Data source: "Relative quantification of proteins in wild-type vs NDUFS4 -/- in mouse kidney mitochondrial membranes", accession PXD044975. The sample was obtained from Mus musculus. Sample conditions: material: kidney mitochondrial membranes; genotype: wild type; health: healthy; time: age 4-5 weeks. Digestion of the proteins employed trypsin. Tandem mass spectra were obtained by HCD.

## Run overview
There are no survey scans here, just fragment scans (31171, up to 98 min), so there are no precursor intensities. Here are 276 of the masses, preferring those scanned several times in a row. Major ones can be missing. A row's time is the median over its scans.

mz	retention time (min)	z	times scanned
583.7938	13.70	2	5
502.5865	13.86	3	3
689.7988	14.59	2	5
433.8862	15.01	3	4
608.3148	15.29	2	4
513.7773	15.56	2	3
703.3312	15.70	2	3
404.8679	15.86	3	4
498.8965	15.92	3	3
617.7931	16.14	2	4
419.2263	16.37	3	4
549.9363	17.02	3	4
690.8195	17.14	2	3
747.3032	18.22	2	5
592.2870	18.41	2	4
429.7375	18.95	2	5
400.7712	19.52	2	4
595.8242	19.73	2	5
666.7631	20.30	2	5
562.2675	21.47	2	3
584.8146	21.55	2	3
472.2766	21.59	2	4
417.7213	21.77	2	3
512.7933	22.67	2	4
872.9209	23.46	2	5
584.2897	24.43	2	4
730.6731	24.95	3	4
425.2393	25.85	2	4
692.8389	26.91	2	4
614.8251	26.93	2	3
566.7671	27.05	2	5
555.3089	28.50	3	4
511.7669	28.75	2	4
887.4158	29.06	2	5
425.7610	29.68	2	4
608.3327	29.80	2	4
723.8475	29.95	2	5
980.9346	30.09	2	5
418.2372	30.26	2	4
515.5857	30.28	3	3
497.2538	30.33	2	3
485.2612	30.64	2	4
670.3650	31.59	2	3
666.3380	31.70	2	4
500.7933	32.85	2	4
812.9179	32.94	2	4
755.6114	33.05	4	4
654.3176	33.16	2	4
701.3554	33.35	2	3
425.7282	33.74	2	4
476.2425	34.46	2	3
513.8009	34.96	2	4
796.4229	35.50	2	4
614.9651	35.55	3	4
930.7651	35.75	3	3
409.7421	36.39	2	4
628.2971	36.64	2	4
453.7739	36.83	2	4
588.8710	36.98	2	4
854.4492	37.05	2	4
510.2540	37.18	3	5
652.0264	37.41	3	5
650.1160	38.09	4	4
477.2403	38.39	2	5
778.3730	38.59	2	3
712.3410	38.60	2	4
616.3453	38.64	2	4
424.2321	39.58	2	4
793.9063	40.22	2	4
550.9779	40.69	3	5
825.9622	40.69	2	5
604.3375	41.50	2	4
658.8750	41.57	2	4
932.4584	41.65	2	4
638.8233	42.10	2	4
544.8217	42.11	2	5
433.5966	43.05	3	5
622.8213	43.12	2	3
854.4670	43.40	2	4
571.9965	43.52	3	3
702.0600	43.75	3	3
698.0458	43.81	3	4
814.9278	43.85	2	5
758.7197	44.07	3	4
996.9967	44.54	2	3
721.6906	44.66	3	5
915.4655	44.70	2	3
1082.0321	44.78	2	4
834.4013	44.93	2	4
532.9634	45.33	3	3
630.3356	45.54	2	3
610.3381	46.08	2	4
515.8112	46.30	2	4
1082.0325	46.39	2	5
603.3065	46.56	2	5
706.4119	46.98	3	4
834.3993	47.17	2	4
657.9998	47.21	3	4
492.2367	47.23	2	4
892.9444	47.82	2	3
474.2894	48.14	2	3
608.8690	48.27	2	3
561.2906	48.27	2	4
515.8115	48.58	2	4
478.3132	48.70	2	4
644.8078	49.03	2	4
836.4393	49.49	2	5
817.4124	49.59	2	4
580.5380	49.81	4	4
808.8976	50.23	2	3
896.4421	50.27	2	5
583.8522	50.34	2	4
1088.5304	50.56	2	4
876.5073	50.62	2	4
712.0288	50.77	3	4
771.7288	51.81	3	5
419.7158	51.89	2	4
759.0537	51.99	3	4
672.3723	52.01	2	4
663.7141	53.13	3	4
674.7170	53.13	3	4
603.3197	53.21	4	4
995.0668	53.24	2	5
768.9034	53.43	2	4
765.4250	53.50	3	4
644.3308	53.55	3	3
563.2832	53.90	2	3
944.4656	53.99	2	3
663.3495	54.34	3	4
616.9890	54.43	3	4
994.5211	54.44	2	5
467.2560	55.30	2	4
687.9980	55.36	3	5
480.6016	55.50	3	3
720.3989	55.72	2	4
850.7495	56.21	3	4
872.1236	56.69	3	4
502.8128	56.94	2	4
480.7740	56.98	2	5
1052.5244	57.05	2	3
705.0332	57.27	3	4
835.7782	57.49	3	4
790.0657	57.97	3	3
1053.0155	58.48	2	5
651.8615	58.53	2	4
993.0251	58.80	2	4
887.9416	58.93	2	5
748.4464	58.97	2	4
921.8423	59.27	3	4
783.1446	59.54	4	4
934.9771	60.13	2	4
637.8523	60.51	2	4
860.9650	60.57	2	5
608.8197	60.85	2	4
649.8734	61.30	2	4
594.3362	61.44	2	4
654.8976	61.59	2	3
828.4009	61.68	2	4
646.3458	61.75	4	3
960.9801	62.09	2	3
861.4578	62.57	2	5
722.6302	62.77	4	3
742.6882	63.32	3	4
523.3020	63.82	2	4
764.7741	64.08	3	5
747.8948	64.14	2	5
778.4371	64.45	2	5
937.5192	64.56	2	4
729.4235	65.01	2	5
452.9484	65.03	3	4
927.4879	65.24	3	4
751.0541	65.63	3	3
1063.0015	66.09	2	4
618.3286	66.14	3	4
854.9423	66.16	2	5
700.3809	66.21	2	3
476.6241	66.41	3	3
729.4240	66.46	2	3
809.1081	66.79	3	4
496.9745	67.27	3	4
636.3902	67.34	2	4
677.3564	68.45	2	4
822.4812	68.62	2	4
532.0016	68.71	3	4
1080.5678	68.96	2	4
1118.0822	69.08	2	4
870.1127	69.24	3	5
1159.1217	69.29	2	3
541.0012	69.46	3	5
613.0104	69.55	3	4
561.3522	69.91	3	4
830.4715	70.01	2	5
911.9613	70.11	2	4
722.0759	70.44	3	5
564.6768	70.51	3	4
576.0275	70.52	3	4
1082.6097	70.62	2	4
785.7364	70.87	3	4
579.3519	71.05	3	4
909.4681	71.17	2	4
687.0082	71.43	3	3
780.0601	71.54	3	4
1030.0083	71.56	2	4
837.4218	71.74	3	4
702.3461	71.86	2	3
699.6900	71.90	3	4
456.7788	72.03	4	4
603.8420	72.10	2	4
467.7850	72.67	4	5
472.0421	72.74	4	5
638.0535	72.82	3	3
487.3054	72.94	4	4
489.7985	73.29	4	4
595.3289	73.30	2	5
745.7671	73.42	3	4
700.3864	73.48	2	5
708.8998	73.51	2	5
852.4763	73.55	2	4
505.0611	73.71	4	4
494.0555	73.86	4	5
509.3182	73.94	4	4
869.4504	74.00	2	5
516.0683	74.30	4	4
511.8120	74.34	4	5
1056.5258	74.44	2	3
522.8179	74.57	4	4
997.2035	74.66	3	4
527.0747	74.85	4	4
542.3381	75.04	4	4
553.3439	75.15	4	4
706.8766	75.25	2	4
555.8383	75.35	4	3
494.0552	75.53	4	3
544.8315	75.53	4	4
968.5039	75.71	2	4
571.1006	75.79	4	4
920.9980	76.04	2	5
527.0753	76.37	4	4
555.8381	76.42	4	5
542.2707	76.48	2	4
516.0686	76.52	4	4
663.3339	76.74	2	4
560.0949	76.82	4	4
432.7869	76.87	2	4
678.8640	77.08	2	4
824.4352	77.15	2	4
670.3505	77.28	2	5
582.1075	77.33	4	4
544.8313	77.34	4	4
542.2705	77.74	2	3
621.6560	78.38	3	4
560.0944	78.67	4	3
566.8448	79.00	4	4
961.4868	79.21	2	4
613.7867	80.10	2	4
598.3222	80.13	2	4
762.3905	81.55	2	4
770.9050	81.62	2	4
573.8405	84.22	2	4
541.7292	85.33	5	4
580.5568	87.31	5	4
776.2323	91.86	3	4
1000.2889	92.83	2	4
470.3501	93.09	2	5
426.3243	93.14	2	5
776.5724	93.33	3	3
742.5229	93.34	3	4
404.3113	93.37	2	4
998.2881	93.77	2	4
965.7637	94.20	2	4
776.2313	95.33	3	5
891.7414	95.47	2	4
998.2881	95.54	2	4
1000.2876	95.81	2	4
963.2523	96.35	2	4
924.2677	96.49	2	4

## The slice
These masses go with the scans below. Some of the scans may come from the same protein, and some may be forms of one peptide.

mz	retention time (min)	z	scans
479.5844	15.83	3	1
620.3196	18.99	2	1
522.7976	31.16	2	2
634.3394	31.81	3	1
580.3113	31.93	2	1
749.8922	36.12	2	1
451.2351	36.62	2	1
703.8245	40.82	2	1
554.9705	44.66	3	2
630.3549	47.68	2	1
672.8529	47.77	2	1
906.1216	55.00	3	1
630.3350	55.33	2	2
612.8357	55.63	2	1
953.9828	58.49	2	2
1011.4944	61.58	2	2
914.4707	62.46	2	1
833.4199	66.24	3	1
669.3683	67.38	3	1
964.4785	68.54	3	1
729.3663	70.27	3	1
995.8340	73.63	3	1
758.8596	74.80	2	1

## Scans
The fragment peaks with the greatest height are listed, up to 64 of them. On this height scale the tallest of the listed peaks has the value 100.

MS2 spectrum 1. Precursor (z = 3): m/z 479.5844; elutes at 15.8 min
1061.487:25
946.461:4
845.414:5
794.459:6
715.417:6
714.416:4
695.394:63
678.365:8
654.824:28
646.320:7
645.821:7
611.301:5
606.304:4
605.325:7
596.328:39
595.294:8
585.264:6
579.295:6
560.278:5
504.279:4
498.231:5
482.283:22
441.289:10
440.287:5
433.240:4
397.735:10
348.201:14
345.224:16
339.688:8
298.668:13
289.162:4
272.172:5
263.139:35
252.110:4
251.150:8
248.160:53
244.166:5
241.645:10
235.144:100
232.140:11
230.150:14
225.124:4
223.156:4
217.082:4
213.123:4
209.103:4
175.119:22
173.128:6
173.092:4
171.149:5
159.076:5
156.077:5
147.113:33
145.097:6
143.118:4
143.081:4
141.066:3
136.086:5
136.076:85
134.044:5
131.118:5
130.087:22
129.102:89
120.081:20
Labelled peaks:
120.08,immonium F
129.10,y1-H2O
130.09,y1-NH3
147.11,y1
173.09,y3-H2O 2+
230.15,y2-H2O
235.14,b4 2+
248.16,y2
585.26,PSRDE internal
595.29,b10 2+
606.30,y10 2+
611.30,y5
645.82,b11 2+
646.32,y11-NH3 2+
654.82,y11 2+
Interpretation: KPSRDELFTDTK
Confidence: 99%

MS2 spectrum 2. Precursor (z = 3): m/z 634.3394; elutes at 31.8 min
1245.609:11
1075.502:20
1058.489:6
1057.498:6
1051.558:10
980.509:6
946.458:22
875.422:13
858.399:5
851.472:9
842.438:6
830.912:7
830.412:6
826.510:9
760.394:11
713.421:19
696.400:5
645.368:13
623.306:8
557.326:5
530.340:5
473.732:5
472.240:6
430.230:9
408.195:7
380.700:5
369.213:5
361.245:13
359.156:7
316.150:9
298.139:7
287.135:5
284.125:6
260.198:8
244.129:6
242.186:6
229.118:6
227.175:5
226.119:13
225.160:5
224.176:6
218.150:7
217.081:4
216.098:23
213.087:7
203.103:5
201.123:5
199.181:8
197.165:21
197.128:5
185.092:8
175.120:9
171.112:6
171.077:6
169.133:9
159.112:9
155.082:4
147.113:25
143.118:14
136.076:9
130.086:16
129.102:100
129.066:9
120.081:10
Labelled peaks:
129.10,y1-H2O
130.09,y1-NH3
147.11,y1
169.13,b3-H2O 2+
224.18,b2-H2O
225.16,b2-NH3
242.19,b2
244.13,y2-NH3
298.14,LDS-H2O internal
316.15,LDS internal
359.16,DSVG internal
380.70,y6 2+
473.73,y8 2+
530.34,y4
557.33,b5
623.31,y11 2+
645.37,y5
713.42,b7
760.39,y6
826.51,b8
830.41,y15 2+
830.91,y15 2+ iso1
858.40,y7-NH3
875.42,y7
946.46,y8
1057.50,y9-H2O
1075.50,y9
1245.61,y11
Interpretation: KILDSVGIEADDDRLNK
Confidence: 99%

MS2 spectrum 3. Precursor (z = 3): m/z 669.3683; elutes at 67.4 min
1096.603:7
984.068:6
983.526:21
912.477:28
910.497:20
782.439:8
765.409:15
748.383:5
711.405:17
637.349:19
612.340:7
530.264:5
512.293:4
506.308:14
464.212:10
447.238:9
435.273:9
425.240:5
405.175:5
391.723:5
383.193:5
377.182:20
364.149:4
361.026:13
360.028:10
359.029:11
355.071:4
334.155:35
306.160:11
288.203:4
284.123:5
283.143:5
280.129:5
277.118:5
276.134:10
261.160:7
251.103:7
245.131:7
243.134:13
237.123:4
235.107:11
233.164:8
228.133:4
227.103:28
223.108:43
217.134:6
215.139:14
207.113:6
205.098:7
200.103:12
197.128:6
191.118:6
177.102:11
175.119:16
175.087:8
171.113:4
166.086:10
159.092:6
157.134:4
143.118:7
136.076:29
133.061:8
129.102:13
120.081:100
Labelled peaks:
120.08,immonium F
175.12,y1
284.12,PDA internal
288.20,y2
383.19,PDAV internal
391.72,b8 2+
435.27,y3
447.24,b9-NH3 2+
506.31,y4
512.29,b10 2+
612.34,b6
637.35,y5
711.41,b7
748.38,y6-NH3
765.41,y6
782.44,b8
910.50,b9
912.48,y7
983.53,y8
1096.60,y9
Interpretation: KLSPDAVAQLAFQMAFLR
Confidence: 99%

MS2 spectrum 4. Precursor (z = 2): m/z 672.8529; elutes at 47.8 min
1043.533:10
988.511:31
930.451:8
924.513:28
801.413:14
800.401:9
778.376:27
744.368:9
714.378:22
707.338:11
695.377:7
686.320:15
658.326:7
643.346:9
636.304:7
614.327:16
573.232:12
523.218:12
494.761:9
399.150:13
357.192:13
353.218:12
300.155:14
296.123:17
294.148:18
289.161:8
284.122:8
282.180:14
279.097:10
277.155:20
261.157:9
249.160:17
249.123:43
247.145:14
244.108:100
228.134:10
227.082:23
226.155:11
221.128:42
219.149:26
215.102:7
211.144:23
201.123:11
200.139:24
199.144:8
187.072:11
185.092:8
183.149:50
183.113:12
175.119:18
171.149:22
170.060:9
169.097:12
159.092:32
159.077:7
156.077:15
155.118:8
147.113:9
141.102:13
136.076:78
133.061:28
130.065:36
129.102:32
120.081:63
Labelled peaks:
129.10,y1-H2O
147.11,y1
159.09,immonium W
244.11,b2
282.18,PIA internal
294.15,y2
353.22,PIAA internal
357.19,b3
494.76,y9 2+
523.22,y4
636.30,y5
707.34,y6
714.38,y7-CH4SO
778.38,y7
924.51,y9-CH4SO
988.51,y9
Interpretation: WGLPIAAINDM[Oxidation]K
Confidence: 99%

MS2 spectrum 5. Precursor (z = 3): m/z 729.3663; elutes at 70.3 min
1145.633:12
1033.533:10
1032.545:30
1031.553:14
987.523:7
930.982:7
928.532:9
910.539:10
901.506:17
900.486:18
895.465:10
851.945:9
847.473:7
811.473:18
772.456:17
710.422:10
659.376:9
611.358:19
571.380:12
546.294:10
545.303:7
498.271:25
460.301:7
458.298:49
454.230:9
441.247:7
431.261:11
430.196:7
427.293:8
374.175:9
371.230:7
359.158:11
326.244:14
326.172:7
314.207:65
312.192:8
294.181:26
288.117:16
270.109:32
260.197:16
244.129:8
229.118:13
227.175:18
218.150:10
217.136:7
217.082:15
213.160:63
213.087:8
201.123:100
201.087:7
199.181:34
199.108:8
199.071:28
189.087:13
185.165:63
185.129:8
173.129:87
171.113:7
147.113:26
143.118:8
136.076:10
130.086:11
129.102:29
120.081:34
Labelled peaks:
120.08,immonium F
129.10,y1-H2O
130.09,y1-NH3
147.11,y1
189.09,a2
199.07,b2-H2O
217.08,b2
244.13,TAA internal
270.11,b3-H2O
288.12,b3
294.18,y2
314.21,TVI internal
359.16,b4
371.23,TVIG internal
430.20,b5
441.25,y3
498.27,y4
611.36,y5
710.42,y6
811.47,y7
910.54,y8
Interpretation: DTAAAESLVDSSEVTVIGFFK
Confidence: 99%

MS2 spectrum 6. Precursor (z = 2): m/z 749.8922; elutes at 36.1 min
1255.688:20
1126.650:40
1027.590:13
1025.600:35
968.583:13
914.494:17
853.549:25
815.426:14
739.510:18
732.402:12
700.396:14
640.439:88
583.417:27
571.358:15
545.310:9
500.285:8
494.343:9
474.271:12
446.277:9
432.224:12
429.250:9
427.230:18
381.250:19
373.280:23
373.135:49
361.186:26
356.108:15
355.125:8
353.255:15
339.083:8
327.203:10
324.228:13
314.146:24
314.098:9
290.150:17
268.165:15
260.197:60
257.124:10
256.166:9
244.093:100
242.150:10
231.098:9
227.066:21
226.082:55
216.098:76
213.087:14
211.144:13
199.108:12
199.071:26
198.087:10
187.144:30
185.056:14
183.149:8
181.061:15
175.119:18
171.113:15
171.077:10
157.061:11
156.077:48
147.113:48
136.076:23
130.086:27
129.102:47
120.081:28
Labelled peaks:
129.10,y1-H2O
130.09,y1-NH3
147.11,y1
183.15,PL-CO internal
211.14,PL internal
213.09,ET-H2O internal
216.10,a2
226.08,b2-H2O
227.07,b2-NH3
231.10,ET internal
244.09,b2
260.20,y2
268.17,GPL internal
324.23,PLI internal
355.13,b3-H2O
356.11,b3-NH3
373.14,b3
373.28,y3
381.25,GPLI internal
583.42,y5
640.44,y6
739.51,y7
853.55,y8
968.58,y9
1025.60,y10
1126.65,y11
1255.69,y12
Interpretation: NEETGDNVGPLIIK
Confidence: 99%

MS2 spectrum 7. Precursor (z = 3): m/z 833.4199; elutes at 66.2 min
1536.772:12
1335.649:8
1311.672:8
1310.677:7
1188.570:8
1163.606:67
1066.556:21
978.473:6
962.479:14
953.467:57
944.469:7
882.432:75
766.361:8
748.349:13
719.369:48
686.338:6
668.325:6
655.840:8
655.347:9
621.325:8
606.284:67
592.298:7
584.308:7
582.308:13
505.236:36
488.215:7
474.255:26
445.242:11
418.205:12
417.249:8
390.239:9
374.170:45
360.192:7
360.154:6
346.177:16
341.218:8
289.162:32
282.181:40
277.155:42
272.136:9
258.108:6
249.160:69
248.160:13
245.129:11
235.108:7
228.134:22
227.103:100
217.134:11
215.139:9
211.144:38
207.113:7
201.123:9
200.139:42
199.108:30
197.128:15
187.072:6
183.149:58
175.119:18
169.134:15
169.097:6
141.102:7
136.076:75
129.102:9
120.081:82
Labelled peaks:
120.08,immonium F
136.08,immonium Y
169.13,PV-CO internal
175.12,y1
183.15,PL-CO internal
197.13,PV internal
199.11,PE-CO internal
201.12,LS internal
207.11,AY-CO internal
211.14,PL internal
215.14,LT internal
217.13,FP-CO internal
227.10,PE internal
235.11,AY internal
245.13,FP internal
249.16,a2
272.14,y2-NH3
277.16,b2
282.18,PLA internal
289.16,y2
374.17,PEF internal
390.24,b3
418.21,y3
445.24,PLAY internal
488.22,y4-NH3
505.24,y4
582.31,y10 2+
584.31,PEFPL internal
592.30,b5
606.28,y5
655.35,PEFPLA internal
655.84,y11 2+
719.37,y6
748.35,b7-H2O
766.36,b7
882.43,y7
944.47,b9-H2O
953.47,y8
962.48,b9
1066.56,y9
1163.61,y10
1188.57,b11
1310.68,y11
1311.67,y11 iso1
1335.65,b12
1536.77,y13
Interpretation: YILSDSSPVPEFPLAYLTSENR
Confidence: 99%

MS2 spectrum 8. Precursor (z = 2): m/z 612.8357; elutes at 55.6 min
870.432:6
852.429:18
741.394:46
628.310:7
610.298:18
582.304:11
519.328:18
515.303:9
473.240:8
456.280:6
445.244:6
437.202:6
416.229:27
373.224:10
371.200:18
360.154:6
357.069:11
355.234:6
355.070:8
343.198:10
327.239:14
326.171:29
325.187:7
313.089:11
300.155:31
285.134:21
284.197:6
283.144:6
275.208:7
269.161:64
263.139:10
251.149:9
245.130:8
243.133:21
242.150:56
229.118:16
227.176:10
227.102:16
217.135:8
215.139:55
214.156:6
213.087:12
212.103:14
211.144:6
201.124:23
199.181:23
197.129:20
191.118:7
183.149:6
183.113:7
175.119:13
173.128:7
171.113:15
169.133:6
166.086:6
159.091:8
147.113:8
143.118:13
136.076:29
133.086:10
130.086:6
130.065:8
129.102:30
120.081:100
Labelled peaks:
120.08,immonium F
214.16,a3
242.15,b3
251.15,y2-H2O
269.16,y2
284.20,GLL internal
326.17,PEV internal
327.24,a4
355.23,b4
371.20,y6 2+
416.23,y3
473.24,PEVF internal
515.30,y4
610.30,PEVFH internal
741.39,y6
852.43,y7-H2O
870.43,y7
Interpretation: AGLLEPEVFHL
Confidence: 99%

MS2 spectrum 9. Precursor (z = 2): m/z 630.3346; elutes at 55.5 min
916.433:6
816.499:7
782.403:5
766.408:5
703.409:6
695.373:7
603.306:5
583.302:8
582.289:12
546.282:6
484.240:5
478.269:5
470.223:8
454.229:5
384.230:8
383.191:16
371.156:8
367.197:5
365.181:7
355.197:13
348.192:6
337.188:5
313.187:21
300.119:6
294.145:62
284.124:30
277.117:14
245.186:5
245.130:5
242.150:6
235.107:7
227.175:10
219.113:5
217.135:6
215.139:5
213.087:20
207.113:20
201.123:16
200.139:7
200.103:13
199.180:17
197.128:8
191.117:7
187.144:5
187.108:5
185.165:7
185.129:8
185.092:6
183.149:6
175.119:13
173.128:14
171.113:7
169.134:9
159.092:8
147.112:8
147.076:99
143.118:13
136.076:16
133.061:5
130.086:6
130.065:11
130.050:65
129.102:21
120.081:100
Labelled peaks:
120.08,immonium F
130.05,y1-NH3
143.12,AV-CO internal
147.08,y1
171.11,AV internal
173.13,a2
185.09,SP internal
185.13,LA internal
191.12,AF-CO internal
200.10,AQ internal
201.12,b2
213.09,PD internal
219.11,AF internal
242.15,QL internal
277.12,y2-NH3
284.12,PDA internal
294.15,y2
300.12,SPD internal
313.19,AQL internal
365.18,y3
371.16,SPDA internal
383.19,PDAV internal
454.23,PDAVA internal
478.27,y4
484.24,b5
582.29,PDAVAQ internal
583.30,b6
782.40,b8
Interpretation: LSPDAVAQLAFQ
Confidence: 99%

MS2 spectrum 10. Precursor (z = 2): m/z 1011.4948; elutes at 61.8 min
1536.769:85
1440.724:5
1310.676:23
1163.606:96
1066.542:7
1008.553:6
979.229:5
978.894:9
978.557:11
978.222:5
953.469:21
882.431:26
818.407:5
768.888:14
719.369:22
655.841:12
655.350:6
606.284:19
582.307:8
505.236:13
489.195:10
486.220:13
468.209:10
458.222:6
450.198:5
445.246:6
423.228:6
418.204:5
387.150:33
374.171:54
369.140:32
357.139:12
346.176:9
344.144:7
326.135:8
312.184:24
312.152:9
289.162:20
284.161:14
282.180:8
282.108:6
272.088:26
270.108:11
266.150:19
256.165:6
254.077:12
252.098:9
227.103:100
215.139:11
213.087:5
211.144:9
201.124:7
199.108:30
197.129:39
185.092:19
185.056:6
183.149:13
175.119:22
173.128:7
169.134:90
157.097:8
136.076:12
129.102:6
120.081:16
Against scan 7, the neutral mass is about 476.26 Da lighter. Shared peaks include that scan's y6, y7, y8, y10, y10 2+, y11, y11 2+ and y13. Shifted by that mass: scan 7's b9 to 486.22 (b5 here).
Labelled peaks:
120.08,immonium F
136.08,immonium Y
157.10,SP-CO internal
169.13,PV-CO internal
175.12,y1
183.15,PL-CO internal
185.06,b2-H2O
185.09,SP internal
197.13,PV internal
199.11,PE-CO internal
211.14,PL internal
215.14,LT internal
227.10,PE internal
266.15,SPV-H2O internal
272.09,b3-H2O
282.18,PLA internal
284.16,SPV internal
289.16,y2
369.14,b4-H2O
374.17,PEF internal
387.15,b4
418.20,y3
445.25,PLAY internal
458.22,a5
468.21,b5-H2O
486.22,b5
505.24,y4
582.31,y10 2+
606.28,y5
655.84,y11 2+
719.37,y6
768.89,y13 2+
882.43,y7
953.47,y8
1163.61,y10
1310.68,y11
1536.77,y13
Interpretation: DSSPVPEFPLAYLTSENR
Confidence: 99%

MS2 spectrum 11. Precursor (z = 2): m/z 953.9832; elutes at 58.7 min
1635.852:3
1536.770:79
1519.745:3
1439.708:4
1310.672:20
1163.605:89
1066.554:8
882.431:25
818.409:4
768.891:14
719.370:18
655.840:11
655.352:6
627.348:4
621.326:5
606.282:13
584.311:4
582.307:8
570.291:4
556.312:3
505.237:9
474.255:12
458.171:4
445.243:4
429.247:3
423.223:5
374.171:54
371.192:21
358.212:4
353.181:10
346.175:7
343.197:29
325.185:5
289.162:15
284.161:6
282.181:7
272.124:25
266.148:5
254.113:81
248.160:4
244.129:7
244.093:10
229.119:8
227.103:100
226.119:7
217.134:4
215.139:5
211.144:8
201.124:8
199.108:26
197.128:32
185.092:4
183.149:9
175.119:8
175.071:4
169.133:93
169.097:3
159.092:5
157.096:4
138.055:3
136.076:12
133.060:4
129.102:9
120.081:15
Against scan 10, the neutral mass is about 115.02 Da lighter. Shared peaks include that scan's y6, y7, y10, y10 2+, y11, y11 2+, y13 and y13 2+. Moved by the same mass: that scan's b4 to 272.12 (b3 here), b5 to 371.19 (b4 here).
Labelled peaks:
120.08,immonium F
136.08,immonium Y
157.10,SP-CO internal
169.13,PV-CO internal
175.07,b2
175.12,y1
183.15,PL-CO internal
185.09,SP internal
197.13,PV internal
199.11,PE-CO internal
211.14,PL internal
215.14,LT internal
227.10,PE internal
244.09,EN internal
244.13,a3
254.11,b3-H2O
266.15,SPV-H2O internal
272.12,b3
282.18,PLA internal
284.16,SPV internal
289.16,y2
343.20,a4
353.18,b4-H2O
358.21,FPL internal
371.19,b4
374.17,PEF internal
423.22,PVPE internal
429.25,FPLA internal
445.24,PLAY internal
505.24,y4
570.29,PVPEF internal
582.31,y10 2+
584.31,PEFPL internal
606.28,y5
655.84,y11 2+
719.37,y6
768.89,y13 2+
882.43,y7
1066.55,y9
1163.61,y10
1310.67,y11
1439.71,y12
1519.75,y13-NH3
1536.77,y13
Interpretation: SSPVPEFPLAYLTSENR
Confidence: 99%

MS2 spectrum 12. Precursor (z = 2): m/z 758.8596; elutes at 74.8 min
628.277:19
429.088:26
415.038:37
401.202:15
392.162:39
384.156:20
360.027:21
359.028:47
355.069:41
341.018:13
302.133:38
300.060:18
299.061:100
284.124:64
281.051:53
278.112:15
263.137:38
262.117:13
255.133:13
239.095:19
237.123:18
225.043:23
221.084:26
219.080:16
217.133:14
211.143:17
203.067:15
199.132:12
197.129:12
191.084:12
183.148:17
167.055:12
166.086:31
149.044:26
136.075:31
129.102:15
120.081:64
Labelled peaks:
120.08,immonium F
166.09,y1
203.07,b2
237.12,y2
284.12,b3-H2O
302.13,b3
384.16,y3
392.16,PFM[Oxidation] internal
401.20,b4
628.28,y5
Interpretation: DSVVLNFNPFM[Oxidation]AF
Confidence: 99%

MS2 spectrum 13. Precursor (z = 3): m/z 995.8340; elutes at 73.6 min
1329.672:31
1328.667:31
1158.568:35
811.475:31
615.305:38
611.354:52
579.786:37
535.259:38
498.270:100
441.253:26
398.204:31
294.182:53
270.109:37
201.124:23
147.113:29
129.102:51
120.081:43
Relative to scan 5, this peptide measures about 799.40 Da heavier. The peaks in common include scan 5's y1, y2, y3, y4, y5 and y7. Moved by the same mass: scan 5's b4 to 1158.57 (b13 here).
Labelled peaks:
120.08,immonium F
129.10,y1-H2O
147.11,y1
201.12,LS internal
294.18,y2
398.20,b5
441.25,y3
498.27,y4
611.35,y5
811.48,y7
1158.57,b13
1328.67,y12
1329.67,y12 iso1
Interpretation: TGPAATTLSDTAAAESLVDSSEVTVIGFFK
Confidence: 90%

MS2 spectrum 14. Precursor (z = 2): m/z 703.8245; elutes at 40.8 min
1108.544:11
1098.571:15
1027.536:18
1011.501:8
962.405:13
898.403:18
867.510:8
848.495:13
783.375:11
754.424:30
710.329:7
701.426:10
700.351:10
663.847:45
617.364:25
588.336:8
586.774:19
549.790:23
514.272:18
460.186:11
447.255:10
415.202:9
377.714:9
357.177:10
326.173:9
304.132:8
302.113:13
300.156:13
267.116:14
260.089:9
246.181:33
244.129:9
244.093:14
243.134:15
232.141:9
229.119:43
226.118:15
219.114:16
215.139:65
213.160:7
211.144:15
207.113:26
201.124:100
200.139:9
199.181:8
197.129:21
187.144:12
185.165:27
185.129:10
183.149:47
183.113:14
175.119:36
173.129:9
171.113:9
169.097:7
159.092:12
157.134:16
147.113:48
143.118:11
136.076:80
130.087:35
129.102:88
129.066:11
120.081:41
Labelled peaks:
120.08,immonium F
136.08,immonium Y
175.12,y1
207.11,a2
586.77,y9 2+
700.35,y5
783.38,y6-CH4SO
898.40,y7-CH4SO
962.41,y7
1108.54,y9-CH4SO
Interpretation: AYPLDM[Oxidation]SQYFR
Confidence: 50%

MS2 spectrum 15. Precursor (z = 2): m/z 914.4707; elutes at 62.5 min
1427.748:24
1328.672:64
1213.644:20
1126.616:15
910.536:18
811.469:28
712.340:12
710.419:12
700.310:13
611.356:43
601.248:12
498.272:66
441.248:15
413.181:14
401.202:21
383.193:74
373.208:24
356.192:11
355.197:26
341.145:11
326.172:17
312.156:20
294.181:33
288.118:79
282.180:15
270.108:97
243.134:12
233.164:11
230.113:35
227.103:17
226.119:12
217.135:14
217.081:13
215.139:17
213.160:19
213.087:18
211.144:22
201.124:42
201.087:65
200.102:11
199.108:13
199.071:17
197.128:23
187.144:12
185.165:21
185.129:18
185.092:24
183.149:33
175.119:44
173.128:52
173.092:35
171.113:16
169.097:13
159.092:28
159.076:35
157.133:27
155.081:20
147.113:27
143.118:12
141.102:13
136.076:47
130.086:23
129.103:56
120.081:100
Relative to scan 5, the neutral mass is about 358.15 Da lighter. Recurring here: that scan's y1, y2, y3, y4, y5, y6, y7 and y8.
Labelled peaks:
120.08,immonium F
129.10,y1-H2O
130.09,y1-NH3
143.12,IG-CO internal
147.11,y1
171.11,IG internal
173.09,a2
173.13,SL-CO internal
185.17,LV-CO internal
199.07,ES-H2O internal
201.09,b2
201.12,SL internal
213.16,LV internal
217.08,ES internal
270.11,b3-H2O
288.12,b3
294.18,y2
373.21,a4
383.19,b4-H2O
401.20,b4
441.25,y3
498.27,y4
611.36,y5
710.42,y6
811.47,y7
910.54,y8
1126.62,y10
1213.64,y11
1328.67,y12
1427.75,y13
Interpretation: AESLVDSSEVTVIGFFK
Confidence: 99%

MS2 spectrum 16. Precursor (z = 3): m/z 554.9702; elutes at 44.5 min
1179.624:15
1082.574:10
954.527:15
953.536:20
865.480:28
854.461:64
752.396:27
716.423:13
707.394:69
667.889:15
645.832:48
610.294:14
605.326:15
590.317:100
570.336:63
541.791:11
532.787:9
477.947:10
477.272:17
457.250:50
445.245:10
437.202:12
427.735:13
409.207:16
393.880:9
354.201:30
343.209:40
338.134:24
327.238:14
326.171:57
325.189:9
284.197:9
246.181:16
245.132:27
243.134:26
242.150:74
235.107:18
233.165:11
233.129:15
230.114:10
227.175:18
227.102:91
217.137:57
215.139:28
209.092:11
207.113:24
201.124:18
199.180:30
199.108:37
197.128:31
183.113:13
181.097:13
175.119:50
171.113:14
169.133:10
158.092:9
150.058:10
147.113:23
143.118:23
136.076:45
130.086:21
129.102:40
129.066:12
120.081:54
Compared with scan 8, this peptide measures about 438.23 Da heavier. Recurring here: scan 8's b3. Shifted by that mass, divided by the ion's charge: scan 8's y2 to 707.39 (y6 here), y3 to 854.46 (y7 here), y4 to 953.54 (y8 here), y6 to 1179.62 (y10 here), y6 2+ to 590.32 (y10 2+ here).
Labelled peaks:
120.08,immonium F
129.07,b2
143.12,GL-CO internal
158.09,y1-NH3
171.11,GL internal
175.12,y1
199.11,EP-CO internal
199.18,LL-CO internal
209.09,EP-H2O internal
215.14,LE-CO internal
227.10,EP internal
227.18,LL internal
242.15,b3
243.13,LE internal
284.20,GLL internal
325.19,LNP internal
326.17,PEV internal
343.21,y3
354.20,y6 2+
427.74,y7 2+
457.25,y4
477.27,y8 2+
532.79,y9-H2O 2+
541.79,y9 2+
570.34,y5
590.32,y10 2+
610.29,PEVFH internal
645.83,y11-H2O 2+
707.39,y6
854.46,y7
953.54,y8
1082.57,y9
1179.62,y10
Interpretation: AGLLEPEVFHLNPAR
Confidence: 99%

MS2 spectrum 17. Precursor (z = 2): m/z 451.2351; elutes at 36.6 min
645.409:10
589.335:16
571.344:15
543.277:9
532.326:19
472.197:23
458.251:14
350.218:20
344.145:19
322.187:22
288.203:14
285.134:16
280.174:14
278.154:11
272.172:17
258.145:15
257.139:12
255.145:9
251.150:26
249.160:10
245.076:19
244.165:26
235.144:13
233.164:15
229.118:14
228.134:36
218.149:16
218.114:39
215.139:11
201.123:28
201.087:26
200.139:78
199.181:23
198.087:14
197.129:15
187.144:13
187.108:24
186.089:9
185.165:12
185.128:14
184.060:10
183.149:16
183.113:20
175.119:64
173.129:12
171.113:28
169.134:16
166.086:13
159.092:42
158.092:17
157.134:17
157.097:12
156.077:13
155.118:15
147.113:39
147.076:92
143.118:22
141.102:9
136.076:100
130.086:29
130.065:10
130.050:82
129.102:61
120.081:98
Labelled peaks:
130.05,y1-NH3
147.08,y1
200.14,a2
201.09,y2-NH3
218.11,y2
228.13,b2
344.15,EDV internal
472.20,b4
Interpretation: NIEDVIAQ
Confidence: 95%

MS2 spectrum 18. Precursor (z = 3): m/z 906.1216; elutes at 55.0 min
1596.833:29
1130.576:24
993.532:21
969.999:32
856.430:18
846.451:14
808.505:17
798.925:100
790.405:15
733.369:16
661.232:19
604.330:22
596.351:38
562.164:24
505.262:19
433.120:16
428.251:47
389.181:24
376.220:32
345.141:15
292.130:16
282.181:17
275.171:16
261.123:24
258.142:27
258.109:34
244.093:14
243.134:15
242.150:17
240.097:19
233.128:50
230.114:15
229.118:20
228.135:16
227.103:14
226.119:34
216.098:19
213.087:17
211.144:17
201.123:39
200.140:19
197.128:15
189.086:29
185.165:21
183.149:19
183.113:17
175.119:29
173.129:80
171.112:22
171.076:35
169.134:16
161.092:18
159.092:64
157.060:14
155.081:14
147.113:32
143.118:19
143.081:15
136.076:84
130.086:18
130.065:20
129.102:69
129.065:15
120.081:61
Labelled peaks:
120.08,immonium F
129.10,y1-H2O
130.09,y1-NH3
147.11,y1
161.09,a2
171.08,b2-H2O
189.09,b2
216.10,GSA internal
228.14,GAV internal
242.15,ALG internal
258.11,b3-H2O
258.14,y2-NH3
275.17,y2
345.14,b4-H2O
376.22,y3
505.26,y4
604.33,y5
733.37,y6
790.41,y13-NH3 2+
798.93,y13 2+
846.45,y7
856.43,y14 2+
970.00,y17 2+
993.53,y8
1130.58,y9
1596.83,y13
Interpretation: STSSSGSALGAVDPQLQHFIEVETQK
Confidence: 99%

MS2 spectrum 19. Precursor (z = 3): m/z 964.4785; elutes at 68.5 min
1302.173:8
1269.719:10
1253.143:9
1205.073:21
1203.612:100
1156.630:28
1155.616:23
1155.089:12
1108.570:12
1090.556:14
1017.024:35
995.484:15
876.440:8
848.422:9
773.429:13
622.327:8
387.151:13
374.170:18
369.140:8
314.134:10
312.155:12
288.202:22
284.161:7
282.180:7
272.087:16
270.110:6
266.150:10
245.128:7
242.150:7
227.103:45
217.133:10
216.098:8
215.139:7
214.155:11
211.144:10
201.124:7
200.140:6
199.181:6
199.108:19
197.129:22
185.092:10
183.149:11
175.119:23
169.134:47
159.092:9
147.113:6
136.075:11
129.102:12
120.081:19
Relative to scan 10, the neutral mass is about 869.44 Da heavier. Shared peaks include that scan's b4 and y1. Shifted by that mass, divided by the ion's charge: that scan's y10 2+ to 1017.02 (y17 2+ here), y11 2+ to 1090.56 (y18 2+ here), y13 2+ to 1203.61 (y20 2+ here).
Labelled peaks:
120.08,immonium F
136.08,immonium Y
159.09,immonium W
169.13,PV-CO internal
175.12,y1
183.15,PL-CO internal
185.09,SP internal
197.13,PV internal
199.11,PE-CO internal
211.14,PL internal
215.14,LT internal
217.13,FP-CO internal
227.10,PE internal
245.13,FP internal
266.15,SPV-H2O internal
272.09,b3-H2O
282.18,PLA internal
284.16,SPV internal
288.20,y2
369.14,b4-H2O
374.17,PEF internal
387.15,b4
773.43,y6
876.44,y14 2+
1017.02,y17 2+
1090.56,y18 2+
1155.09,y19 2+
1203.61,y20 2+
1253.14,y21 2+
Interpretation: DSSPVPEFPLAYLTSENRDVWAELR
Confidence: 90%

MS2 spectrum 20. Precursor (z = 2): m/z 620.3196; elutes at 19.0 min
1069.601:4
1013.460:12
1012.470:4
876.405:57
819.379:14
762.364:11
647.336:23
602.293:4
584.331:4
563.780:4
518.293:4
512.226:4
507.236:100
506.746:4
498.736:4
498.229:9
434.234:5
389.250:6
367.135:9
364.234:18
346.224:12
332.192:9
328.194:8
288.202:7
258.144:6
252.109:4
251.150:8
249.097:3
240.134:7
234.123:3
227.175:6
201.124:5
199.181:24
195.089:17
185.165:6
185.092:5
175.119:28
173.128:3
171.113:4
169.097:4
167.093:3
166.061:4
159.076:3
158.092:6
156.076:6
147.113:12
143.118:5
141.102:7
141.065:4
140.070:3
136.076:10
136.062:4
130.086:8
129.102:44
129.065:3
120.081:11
Labelled peaks:
158.09,y1-NH3
167.09,HG-CO internal
175.12,y1
195.09,HG internal
199.18,a2
227.18,b2
251.15,IH internal
252.11,HGG internal
288.20,y2
346.22,b3-H2O
364.23,b3
367.14,HGGN[Deamidated] internal
389.25,y3
498.23,y9-H2O 2+
507.24,y9 2+
518.29,y4
563.78,y10 2+
647.34,y5
762.36,y6
819.38,y7
876.41,y8
1013.46,y9
Interpretation: LIHGGN[Deamidated]EETLR
Confidence: 99%

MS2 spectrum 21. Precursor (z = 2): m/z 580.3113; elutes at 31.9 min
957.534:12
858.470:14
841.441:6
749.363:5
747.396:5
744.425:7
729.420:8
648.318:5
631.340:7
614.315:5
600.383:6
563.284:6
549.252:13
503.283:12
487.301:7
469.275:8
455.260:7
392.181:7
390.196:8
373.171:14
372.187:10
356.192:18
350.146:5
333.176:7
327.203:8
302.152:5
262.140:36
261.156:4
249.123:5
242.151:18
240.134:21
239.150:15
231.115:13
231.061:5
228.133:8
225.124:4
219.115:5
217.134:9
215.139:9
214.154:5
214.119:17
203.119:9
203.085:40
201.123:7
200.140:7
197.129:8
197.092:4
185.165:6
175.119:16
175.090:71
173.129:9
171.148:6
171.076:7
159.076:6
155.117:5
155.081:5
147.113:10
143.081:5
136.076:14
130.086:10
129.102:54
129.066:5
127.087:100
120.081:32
Labelled peaks:
175.09,a2
203.09,b2
262.14,y2
302.15,b3
327.20,VNL internal
356.19,NLQ internal
372.19,y3-H2O
373.17,y3-NH3
390.20,y3
455.26,VNLQ internal
469.28,NLQI internal
503.28,y4
614.32,y5-NH3
631.34,y5
744.43,y6
841.44,y7-NH3
858.47,y7
957.53,y8
Interpretation: AMVNLQIQKD
Confidence: 99%

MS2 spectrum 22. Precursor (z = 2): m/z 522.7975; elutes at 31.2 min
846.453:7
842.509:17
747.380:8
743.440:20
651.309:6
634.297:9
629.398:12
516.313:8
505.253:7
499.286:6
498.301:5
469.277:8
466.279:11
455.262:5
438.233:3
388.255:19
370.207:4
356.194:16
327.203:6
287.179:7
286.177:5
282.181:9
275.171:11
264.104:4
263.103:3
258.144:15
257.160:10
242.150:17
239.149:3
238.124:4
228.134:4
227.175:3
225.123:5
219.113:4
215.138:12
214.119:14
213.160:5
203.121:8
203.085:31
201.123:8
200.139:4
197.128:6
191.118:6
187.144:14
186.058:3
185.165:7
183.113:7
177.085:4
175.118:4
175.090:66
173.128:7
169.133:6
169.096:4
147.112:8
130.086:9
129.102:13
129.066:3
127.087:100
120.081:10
Compared with scan 21, the neutral mass is about 115.03 Da lighter. The peaks in common include that scan's b2. Moved by the same mass: that scan's y2 to 147.11 (y1 here), y3 to 275.17 (y2 here), y4 to 388.26 (y3 here), y5 to 516.31 (y4 here), y6 to 629.40 (y5 here).
Labelled peaks:
129.10,y1-H2O
130.09,y1-NH3
147.11,y1
175.09,a2
203.09,b2
257.16,y2-H2O
258.14,y2-NH3
275.17,y2
327.20,VNL internal
356.19,NLQ internal
370.21,QIQ internal
388.26,y3
455.26,VNLQ internal
469.28,NLQI internal
498.30,y4-H2O
499.29,y4-NH3
516.31,y4
629.40,y5
743.44,y6
842.51,y7
Interpretation: AMVNLQIQK
Confidence: 99%

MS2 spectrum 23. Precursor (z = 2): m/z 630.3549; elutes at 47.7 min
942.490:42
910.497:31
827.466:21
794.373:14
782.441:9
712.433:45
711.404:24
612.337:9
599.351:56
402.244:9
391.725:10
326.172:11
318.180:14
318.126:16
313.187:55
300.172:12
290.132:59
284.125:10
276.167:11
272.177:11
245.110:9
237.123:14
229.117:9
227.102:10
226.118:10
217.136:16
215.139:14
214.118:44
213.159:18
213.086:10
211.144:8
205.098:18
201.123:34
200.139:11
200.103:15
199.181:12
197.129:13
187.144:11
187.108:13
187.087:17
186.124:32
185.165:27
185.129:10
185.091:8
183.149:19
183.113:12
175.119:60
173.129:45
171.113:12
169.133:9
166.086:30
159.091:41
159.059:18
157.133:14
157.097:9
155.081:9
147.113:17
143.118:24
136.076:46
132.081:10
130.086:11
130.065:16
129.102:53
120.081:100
Against scan 3, the neutral mass is about 746.39 Da lighter. Shared peaks include scan 3's b6, b7, b8, b8 2+ and b9. Moved by the same mass: scan 3's y7 to 166.09 (y1 here).
Labelled peaks:
120.08,immonium F
166.09,y1
237.12,y2
391.73,b8 2+
612.34,b6
711.40,b7
782.44,b8
910.50,b9
Interpretation: KLSPDAVAQLAF
Confidence: 80%

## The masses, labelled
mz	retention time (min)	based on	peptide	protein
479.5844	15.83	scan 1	KPSRDELFTDTK	Cpt2
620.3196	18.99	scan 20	LIHGGN[Deamidated]EETLR	Cpt2
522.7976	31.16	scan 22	AMVNLQIQK	Cisd1
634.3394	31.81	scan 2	KILDSVGIEADDDRLNK	Rplp2
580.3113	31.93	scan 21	AMVNLQIQKD	Cisd1
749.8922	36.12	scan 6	NEETGDNVGPLIIK	Cisd1
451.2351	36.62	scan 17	NIEDVIAQ	Rplp2
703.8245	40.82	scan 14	AYPLDM[Oxidation]SQYFR (uncertain)	Cpt2, if the peptide is right
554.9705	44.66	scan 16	AGLLEPEVFHLNPAR	Cpt2
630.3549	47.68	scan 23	KLSPDAVAQLAF (uncertain)	Cpt2, if the peptide is right
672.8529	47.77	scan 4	WGLPIAAINDM[Oxidation]K	Mpc1
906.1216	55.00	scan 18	STSSSGSALGAVDPQLQHFIEVETQK	Timm8a1
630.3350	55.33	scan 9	LSPDAVAQLAFQ	Cpt2
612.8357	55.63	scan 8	AGLLEPEVFHL	Cpt2
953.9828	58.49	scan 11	SSPVPEFPLAYLTSENR	Cpt2
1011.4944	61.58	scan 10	DSSPVPEFPLAYLTSENR	Cpt2
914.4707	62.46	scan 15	AESLVDSSEVTVIGFFK	P4hb
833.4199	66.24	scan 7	YILSDSSPVPEFPLAYLTSENR	Cpt2
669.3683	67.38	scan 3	KLSPDAVAQLAFQMAFLR	Cpt2
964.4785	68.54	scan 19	DSSPVPEFPLAYLTSENRDVWAELR	Cpt2
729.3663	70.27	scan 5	DTAAAESLVDSSEVTVIGFFK	P4hb
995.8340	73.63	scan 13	TGPAATTLSDTAAAESLVDSSEVTVIGFFK	P4hb
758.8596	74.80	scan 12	DSVVLNFNPFM[Oxidation]AF	Cpt2

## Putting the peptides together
- Scans 1, 3, 7, 8, 9, 10, 11, 12, 16, 19 and 20: 11 peptides of Carnitine O-palmitoyltransferase 2, mitochondrial (Cpt2, P52825). These scans cover residues 125-137, 168-182, 228-239, 275-303, 306-316 and 460-477 of its 658 residues. Scans 14 and 23 may belong here too.
- Scans 2 and 17: 2 peptides of Large ribosomal subunit protein P2 (Rplp2, P99027). These scans cover residues 25-41 and 50-57 of its 115 residues.
- Scans 5, 13 and 15: 3 peptides of Protein disulfide-isomerase (P4hb, P09103). These scans cover residues 135-164 of its 509 residues.
- Scans 6, 21 and 22: 3 peptides of CDGSH iron-sulfur domain-containing protein 1 (Cisd1, Q91WS0). These scans cover residues 43-52 and 91-104 of its 108 residues.